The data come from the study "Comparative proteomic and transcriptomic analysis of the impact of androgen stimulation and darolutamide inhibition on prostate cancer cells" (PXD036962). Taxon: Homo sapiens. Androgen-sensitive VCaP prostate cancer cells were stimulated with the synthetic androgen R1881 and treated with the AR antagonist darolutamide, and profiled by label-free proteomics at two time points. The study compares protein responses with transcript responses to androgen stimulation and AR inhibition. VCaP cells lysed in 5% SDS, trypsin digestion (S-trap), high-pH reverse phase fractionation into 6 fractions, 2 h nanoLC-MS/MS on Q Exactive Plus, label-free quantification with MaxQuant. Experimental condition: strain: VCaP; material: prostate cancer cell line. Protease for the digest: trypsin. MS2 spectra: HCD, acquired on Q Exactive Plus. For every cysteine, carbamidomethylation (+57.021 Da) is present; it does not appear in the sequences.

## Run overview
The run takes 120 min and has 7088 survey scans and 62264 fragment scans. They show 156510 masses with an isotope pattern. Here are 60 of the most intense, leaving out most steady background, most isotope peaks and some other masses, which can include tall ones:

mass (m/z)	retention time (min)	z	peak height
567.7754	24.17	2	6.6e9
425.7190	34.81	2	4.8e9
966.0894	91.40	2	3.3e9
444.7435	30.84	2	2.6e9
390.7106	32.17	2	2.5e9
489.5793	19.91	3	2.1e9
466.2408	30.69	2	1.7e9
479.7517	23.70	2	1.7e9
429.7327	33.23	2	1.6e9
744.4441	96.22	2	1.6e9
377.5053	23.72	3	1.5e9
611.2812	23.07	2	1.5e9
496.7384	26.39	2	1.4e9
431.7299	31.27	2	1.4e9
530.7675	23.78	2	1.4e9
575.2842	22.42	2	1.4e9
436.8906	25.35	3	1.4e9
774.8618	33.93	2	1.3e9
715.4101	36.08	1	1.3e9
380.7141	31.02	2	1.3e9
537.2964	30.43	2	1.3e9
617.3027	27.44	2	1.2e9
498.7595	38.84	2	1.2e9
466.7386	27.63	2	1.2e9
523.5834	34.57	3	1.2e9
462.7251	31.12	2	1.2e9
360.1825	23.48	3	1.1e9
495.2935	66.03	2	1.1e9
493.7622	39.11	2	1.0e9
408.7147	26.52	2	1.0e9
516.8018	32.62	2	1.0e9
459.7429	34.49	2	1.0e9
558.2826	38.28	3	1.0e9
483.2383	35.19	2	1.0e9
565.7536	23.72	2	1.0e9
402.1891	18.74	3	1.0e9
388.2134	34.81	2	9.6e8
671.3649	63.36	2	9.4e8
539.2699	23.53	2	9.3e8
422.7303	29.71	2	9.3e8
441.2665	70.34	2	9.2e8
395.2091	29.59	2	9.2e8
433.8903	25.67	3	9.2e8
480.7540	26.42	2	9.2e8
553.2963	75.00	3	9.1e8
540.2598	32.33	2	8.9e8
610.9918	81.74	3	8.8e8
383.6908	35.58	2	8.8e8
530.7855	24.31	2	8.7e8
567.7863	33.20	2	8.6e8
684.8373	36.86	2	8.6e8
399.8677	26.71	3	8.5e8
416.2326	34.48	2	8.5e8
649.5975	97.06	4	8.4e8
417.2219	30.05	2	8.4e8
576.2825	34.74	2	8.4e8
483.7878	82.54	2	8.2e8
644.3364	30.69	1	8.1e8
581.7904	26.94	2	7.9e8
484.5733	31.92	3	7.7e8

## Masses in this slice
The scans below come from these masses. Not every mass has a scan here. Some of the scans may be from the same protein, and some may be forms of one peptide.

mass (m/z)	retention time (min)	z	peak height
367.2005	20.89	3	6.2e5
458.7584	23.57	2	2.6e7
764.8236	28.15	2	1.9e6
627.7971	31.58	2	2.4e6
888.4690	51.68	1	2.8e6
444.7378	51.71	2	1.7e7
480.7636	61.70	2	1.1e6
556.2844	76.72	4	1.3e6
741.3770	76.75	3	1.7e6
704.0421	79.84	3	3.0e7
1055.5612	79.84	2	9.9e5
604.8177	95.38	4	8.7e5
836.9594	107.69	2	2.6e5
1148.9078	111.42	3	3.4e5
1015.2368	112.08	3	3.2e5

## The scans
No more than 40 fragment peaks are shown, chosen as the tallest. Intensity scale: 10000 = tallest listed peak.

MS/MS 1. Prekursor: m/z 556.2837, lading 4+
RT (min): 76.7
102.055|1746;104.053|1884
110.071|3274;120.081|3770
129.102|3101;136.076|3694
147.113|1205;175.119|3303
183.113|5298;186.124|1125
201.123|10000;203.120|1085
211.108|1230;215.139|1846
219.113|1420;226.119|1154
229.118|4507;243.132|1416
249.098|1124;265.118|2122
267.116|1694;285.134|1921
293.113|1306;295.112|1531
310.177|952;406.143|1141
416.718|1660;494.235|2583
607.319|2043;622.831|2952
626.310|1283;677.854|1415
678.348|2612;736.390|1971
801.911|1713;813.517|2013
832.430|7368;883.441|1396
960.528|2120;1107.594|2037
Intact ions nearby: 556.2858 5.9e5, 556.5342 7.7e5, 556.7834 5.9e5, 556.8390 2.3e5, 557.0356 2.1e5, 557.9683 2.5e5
Call: EVVEYMVQHFKPQIFGDR (0.99)
Fragment matches: 201.123 -> a2, 832.430 -> y7, 229.118 -> b2, 120.081 -> Imm-F, 136.076 -> Imm-Y, 175.119 -> y1, 110.071 -> Imm-H, 622.831 -> y10^2+, 678.348 -> y11-NH3^2+, 494.235 -> y4, 265.118 -> internal EY-CO, 960.528 -> y8, 607.319 -> y5, 1107.594 -> y9, 736.390 -> y12^2+, 285.134 -> internal HF, 104.053 -> Imm-M, 102.055 -> a1, 801.911 -> y13^2+, 267.116 -> internal YM-CO, 416.718 -> y7^2+, 295.112 -> internal YM, 677.854 -> y11-H2O^2+, 883.441 -> y14^2+, 293.113 -> internal EY, 211.108 -> b2-H2O, 226.119 -> internal PQ, 310.177 -> b3-H2O

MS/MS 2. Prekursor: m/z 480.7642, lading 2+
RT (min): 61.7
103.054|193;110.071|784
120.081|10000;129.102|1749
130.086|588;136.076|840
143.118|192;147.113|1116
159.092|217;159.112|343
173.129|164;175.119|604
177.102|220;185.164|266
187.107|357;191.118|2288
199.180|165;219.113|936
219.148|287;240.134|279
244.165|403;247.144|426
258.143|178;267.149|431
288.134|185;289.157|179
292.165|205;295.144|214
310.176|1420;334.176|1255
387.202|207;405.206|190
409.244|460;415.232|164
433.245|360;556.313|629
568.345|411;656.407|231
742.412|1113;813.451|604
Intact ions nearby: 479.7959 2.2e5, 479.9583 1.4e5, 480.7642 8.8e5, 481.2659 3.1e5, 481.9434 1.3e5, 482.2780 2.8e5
Call: FASVFVYK (0.99)
Fragment matches: 120.081 -> Imm-F, 191.118 -> a2, 129.102 -> y1-H2O, 310.176 -> y2, 334.176 -> internal SVF, 147.113 -> y1, 742.412 -> y6, 219.113 -> b2, 136.076 -> Imm-Y, 556.313 -> y4, 813.451 -> y7, 130.086 -> y1-NH3, 409.244 -> y3, 247.144 -> internal VF, 433.245 -> internal SVFV, 187.107 -> internal SV, 159.112 -> internal SV-CO, 219.148 -> internal VF-CO, 240.134 -> internal ASV-H2O, 387.202 -> b4-H2O, 292.165 -> y2-H2O, 288.134 -> b3-H2O, 258.143 -> internal ASV

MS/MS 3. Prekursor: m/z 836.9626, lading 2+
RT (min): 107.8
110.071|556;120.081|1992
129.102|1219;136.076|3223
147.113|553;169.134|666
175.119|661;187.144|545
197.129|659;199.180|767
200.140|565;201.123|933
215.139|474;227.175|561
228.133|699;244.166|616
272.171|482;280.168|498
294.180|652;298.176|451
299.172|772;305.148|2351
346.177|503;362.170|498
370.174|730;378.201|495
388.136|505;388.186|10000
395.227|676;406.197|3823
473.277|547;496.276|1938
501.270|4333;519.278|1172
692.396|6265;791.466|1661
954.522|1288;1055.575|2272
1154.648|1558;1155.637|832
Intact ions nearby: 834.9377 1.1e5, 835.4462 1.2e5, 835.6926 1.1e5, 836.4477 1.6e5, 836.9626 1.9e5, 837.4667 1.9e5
Call: (fo)-LYTLVTYVPVTTFK (0.90)
Fragment matches: 388.186 -> b3-H2O, 692.396 -> y6, 501.270 -> b4-H2O, 406.197 -> b3, 136.076 -> Imm-Y, 305.148 -> b2, 1055.575 -> y9, 120.081 -> Imm-F, 496.276 -> y4, 791.466 -> y7, 1154.648 -> y10, 954.522 -> y8, 129.102 -> y1-H2O, 519.278 -> b4, 201.123 -> internal VT, 395.227 -> y3, 169.134 -> internal VP-CO, 197.129 -> internal VP, 294.180 -> y2, 147.113 -> y1, 187.144 -> internal TL-CO, 378.201 -> a3, 215.139 -> internal TL, 298.176 -> internal PVT

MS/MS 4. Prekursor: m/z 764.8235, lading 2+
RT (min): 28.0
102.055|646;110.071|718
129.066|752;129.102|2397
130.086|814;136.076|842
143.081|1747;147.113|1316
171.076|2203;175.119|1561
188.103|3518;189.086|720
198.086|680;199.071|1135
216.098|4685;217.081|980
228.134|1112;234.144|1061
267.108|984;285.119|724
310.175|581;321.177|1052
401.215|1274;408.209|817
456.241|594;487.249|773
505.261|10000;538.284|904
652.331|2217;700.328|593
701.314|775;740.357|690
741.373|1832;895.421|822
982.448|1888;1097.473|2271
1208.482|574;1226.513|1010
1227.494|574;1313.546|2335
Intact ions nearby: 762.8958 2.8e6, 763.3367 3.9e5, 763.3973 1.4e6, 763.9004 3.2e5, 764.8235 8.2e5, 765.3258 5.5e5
Call: NTSEDSENFPSSSK (0.99)
Fragment matches: 505.261 -> y5, 216.098 -> b2, 188.103 -> a2, 129.102 -> y1-H2O, 1313.546 -> y12, 1097.473 -> y10, 652.331 -> y6, 171.076 -> internal TS-H2O, 982.448 -> y9, 147.113 -> y1, 199.071 -> b2-NH3, 234.144 -> y2, 321.177 -> y3, 1226.513 -> y11, 217.081 -> internal SE, 895.421 -> y8, 408.209 -> y4, 130.086 -> y1-NH3, 487.249 -> y5-H2O, 285.119 -> b3-H2O, 189.086 -> internal TS, 198.086 -> b2-H2O, 102.055 -> Imm-E, 1208.482 -> b11

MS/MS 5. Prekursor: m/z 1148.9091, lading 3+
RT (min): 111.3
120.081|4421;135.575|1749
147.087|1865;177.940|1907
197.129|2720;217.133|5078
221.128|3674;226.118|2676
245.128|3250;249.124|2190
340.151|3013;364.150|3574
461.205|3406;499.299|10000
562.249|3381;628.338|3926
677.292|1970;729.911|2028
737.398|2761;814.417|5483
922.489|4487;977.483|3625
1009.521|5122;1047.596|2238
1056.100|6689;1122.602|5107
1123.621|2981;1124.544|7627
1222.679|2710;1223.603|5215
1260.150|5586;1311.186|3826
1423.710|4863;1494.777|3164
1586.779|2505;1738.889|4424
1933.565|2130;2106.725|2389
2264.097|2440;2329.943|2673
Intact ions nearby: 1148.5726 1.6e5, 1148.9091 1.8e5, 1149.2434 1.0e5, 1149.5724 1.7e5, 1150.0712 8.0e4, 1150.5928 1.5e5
Call: TFDPFSETPVDGVIAATCSVQVISGQFLSDKK at M+1 (0.60)
Fragment matches: 1260.150 -> y24^2+, 1009.521 -> y9, 1122.602 -> y10, 922.489 -> y8, 120.081 -> Imm-F, 221.128 -> a2, 364.150 -> b3, 461.205 -> b4, 562.249 -> internal PFSET, 249.124 -> b2, 677.292 -> b6-H2O

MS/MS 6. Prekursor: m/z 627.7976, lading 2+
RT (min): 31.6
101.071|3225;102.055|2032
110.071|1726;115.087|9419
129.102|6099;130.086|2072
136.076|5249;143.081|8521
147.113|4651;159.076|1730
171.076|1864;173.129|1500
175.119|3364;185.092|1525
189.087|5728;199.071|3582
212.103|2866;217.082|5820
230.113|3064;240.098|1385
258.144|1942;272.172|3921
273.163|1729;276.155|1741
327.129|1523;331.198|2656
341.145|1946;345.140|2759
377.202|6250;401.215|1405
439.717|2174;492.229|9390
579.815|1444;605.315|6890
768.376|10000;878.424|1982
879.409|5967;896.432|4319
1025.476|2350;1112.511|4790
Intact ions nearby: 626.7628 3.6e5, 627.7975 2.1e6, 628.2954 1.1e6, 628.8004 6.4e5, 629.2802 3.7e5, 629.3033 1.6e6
Call: AASEQYIDTEK (0.99)
Fragment matches: 768.376 -> y6, 115.087 -> a2, 492.229 -> y4, 143.081 -> b2, 605.315 -> y5, 377.202 -> y3, 129.102 -> y1-H2O, 879.409 -> y7-NH3, 217.082 -> internal SE, 189.087 -> internal SE-CO, 136.076 -> Imm-Y, 1112.511 -> y9, 147.113 -> y1, 896.432 -> y7, 199.071 -> internal SE-H2O, 101.071 -> Imm-Q, 230.113 -> b3, 212.103 -> b3-H2O, 345.140 -> internal SEQ, 1025.476 -> y8, 439.717 -> y7-H2O^2+, 130.086 -> y1-NH3, 102.055 -> Imm-E, 878.424 -> y7-H2O, 341.145 -> b4-H2O, 258.144 -> y2-H2O, 276.155 -> y2, 159.076 -> internal AS, 327.129 -> internal SEQ-H2O

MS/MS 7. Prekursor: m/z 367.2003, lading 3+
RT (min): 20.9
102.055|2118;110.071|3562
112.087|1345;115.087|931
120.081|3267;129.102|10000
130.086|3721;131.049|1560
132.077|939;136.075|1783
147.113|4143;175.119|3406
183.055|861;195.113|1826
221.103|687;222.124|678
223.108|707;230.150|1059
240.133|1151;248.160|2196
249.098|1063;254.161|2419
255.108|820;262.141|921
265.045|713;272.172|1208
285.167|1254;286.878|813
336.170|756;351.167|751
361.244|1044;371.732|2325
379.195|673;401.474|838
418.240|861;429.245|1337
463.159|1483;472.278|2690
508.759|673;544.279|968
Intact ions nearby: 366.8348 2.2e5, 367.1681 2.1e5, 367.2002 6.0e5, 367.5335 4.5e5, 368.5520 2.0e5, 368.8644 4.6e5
Call: NQDRPQLTK (0.99)
Fragment matches: 129.102 -> y1-H2O, 147.113 -> y1, 130.086 -> y1-NH3, 472.278 -> y4-NH3, 371.732 -> y6^2+, 248.160 -> y2, 112.087 -> Imm-R-NH3, 429.245 -> y7^2+, 285.167 -> y5-NH3^2+, 230.150 -> y2-H2O, 361.244 -> y3

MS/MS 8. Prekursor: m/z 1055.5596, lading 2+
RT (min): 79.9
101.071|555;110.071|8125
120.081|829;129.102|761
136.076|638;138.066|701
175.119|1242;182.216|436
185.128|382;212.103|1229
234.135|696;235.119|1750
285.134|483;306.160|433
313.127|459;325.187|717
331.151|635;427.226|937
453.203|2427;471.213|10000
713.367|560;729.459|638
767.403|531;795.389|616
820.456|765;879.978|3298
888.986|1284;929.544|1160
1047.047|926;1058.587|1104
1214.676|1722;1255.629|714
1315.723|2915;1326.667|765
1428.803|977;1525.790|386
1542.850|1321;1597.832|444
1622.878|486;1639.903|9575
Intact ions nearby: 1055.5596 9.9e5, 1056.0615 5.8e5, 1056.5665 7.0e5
Call: WFHPNITGVEAENLLLTR (0.99)
Fragment matches: 471.213 -> b3, 1639.903 -> y15, 110.071 -> Imm-H, 879.978 -> y16-H2O^2+, 1315.723 -> y12, 453.203 -> b3-H2O, 235.119 -> internal HP, 1214.676 -> y11, 1542.850 -> y14, 888.986 -> y16^2+, 175.119 -> y1, 212.103 -> internal PN, 929.544 -> y8, 1058.587 -> y9, 1428.803 -> y13, 1047.047 -> prec-NH3^2+, 120.081 -> Imm-F, 820.456 -> y15^2+, 325.187 -> internal PNI, 729.459 -> y6, 795.389 -> b6, 767.403 -> a6, 1622.878 -> y15-NH3, 285.134 -> internal FH, 306.160 -> a2

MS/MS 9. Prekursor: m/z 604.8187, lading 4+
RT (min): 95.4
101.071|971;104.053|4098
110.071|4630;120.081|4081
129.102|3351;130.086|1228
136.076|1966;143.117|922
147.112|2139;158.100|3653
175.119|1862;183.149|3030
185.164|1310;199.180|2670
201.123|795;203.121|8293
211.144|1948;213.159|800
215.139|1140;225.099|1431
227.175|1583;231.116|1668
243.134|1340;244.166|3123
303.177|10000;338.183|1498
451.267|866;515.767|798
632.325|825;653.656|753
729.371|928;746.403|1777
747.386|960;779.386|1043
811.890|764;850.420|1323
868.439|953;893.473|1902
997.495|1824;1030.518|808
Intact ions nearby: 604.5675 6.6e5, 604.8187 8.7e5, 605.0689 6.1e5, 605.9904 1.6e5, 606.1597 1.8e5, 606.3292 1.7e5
Call: MVLLSHIEAYVEHFTQEQLK at M+1 (0.90)
Fragment matches: 203.121 -> a2, 110.071 -> Imm-H, 104.053 -> Imm-M, 120.081 -> Imm-F, 129.102 -> y1-H2O, 199.180 -> internal LL-CO, 147.112 -> y1, 136.076 -> Imm-Y, 893.473 -> y7, 746.403 -> y6, 231.116 -> b2, 227.175 -> internal LL, 338.183 -> internal LSH, 225.099 -> internal SH, 243.134 -> internal IE, 185.164 -> internal VL-CO, 130.086 -> y1-NH3, 215.139 -> internal IE-CO, 101.071 -> Imm-Q, 729.371 -> y6-NH3, 451.267 -> internal LLSH, 213.159 -> internal VL, 515.767 -> y8^2+, 201.123 -> internal LS, 653.656 -> y16^3+

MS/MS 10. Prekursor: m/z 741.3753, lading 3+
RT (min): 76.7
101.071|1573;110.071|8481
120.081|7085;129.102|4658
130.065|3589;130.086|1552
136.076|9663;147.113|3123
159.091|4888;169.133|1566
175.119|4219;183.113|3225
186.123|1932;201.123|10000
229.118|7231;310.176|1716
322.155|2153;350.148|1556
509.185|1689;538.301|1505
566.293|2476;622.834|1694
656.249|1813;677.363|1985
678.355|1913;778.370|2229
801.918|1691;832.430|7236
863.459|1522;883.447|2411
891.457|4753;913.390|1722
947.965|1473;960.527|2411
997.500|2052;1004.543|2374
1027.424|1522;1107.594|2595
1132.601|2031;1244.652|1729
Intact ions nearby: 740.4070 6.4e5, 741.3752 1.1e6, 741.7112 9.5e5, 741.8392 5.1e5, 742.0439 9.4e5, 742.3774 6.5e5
Same neutral mass as scan 1, at another charge and at about the same time. Recurring here: scan 1's b2, y1, y7, y8, y9, y10^2+, y13^2+ and y14^2+.
Call: EVVEYMVQHFKPQIFGDR (0.99)
Fragment matches: 201.123 -> a2, 136.076 -> Imm-Y, 110.071 -> Imm-H, 832.430 -> y7, 229.118 -> b2, 120.081 -> Imm-F, 175.119 -> y1, 1107.594 -> y9, 883.447 -> y14^2+, 960.527 -> y8, 997.500 -> y16^2+, 1244.652 -> y10, 310.176 -> b3-H2O, 622.834 -> y10^2+, 801.918 -> y13^2+, 101.071 -> Imm-Q, 947.965 -> y15^2+

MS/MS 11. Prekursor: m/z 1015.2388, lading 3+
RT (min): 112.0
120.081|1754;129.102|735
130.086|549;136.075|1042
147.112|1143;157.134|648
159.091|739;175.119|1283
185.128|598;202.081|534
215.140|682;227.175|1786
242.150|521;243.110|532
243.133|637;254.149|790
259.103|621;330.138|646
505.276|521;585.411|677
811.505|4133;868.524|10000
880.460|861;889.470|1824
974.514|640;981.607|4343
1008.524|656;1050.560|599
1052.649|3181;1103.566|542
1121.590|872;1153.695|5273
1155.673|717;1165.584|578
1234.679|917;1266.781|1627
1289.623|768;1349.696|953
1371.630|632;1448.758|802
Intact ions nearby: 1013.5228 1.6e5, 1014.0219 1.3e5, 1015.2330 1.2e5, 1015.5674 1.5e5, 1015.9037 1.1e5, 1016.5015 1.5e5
Call: ALGSGFPHLQLLDVSGNALTALGPELLALR (0.99)
Fragment matches: 868.524 -> y8, 1153.695 -> y11, 981.607 -> y9, 811.505 -> y7, 1052.649 -> y10, 889.470 -> b18^2+, 227.175 -> internal LL, 120.081 -> Imm-F, 1266.781 -> y12, 175.119 -> y1, 1234.679 -> b12, 880.460 -> b9, 215.140 -> internal LT, 585.411 -> y5, 1008.524 -> b10, 157.134 -> a2, 330.138 -> internal SGNA, 243.133 -> internal EL, 259.103 -> internal SGN, 185.128 -> b2, 202.081 -> internal GSG, 243.110 -> internal GNA, 242.150 -> b3

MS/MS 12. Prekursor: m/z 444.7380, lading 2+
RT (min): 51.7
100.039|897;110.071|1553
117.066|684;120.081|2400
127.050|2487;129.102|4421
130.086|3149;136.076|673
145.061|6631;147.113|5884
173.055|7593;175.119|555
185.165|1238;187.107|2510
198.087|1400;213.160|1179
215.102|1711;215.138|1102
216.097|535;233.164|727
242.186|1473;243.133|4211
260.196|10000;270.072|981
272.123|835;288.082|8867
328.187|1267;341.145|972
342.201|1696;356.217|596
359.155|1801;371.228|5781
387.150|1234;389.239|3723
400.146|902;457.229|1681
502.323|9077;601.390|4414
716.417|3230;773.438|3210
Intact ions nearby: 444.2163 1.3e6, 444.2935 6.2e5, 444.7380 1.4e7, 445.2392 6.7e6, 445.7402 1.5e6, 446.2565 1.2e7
Call: N(deam)GDVIELK (0.99)
Fragment matches: 260.196 -> y2, 502.323 -> y4, 288.082 -> b3, 173.055 -> b2, 145.061 -> a2, 147.113 -> y1, 371.228 -> y3-H2O, 129.102 -> y1-H2O, 601.390 -> y5, 243.133 -> internal IE, 389.239 -> y3, 716.417 -> y6, 773.438 -> y7, 130.086 -> y1-NH3, 187.107 -> internal DV-CO, 359.155 -> a4, 215.102 -> internal DV, 342.201 -> internal VIE, 457.229 -> internal DVIE, 242.186 -> y2-H2O, 328.187 -> internal DVI, 185.165 -> internal VI-CO, 387.150 -> b4, 213.160 -> internal VI, 215.138 -> internal IE-CO, 270.072 -> b3-H2O, 272.123 -> internal GDV, 356.217 -> internal IEL

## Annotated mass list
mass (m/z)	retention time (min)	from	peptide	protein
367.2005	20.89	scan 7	NQDRPQLTK	CERS4
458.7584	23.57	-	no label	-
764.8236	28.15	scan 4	NTSEDSENFPSSSK	SCYL3
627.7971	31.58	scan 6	AASEQYIDTEK	ITSN2
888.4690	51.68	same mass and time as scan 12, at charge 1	N(deam)GDVIELK	PTPN11
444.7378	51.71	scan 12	N(deam)GDVIELK	PTPN11
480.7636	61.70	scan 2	FASVFVYK	SCYL3
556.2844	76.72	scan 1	EVVEYMVQHFKPQIFGDR	AGO1
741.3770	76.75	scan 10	EVVEYMVQHFKPQIFGDR	AGO1
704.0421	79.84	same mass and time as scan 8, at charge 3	WFHPNITGVEAENLLLTR	PTPN11
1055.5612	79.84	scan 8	WFHPNITGVEAENLLLTR	PTPN11
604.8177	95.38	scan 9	MVLLSHIEAYVEHFTQEQLK at M+1	SCYL3
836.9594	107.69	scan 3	(fo)-LYTLVTYVPVTTFK	RPL31
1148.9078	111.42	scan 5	TFDPFSETPVDGVIAATCSVQVISGQFLSDKK at M+1 (uncertain)	PLCB4, if the peptide is right
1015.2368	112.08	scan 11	ALGSGFPHLQLLDVSGNALTALGPELLALR	LRRC58

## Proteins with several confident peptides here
- Scans 2, 4 and 9: 3 peptides of Protein-associating with the carboxyl-terminal domain of ezrin (SCYL3, Q8IZE3). These scans cover residues 36-43, 355-374 and 511-524 of its 742 residues.
- Scans 8 and 12: 2 peptides of Tyrosine-protein phosphatase non-receptor type 11 (PTPN11, Q06124). These scans cover residues 6-23 and 92-99 of its 593 residues.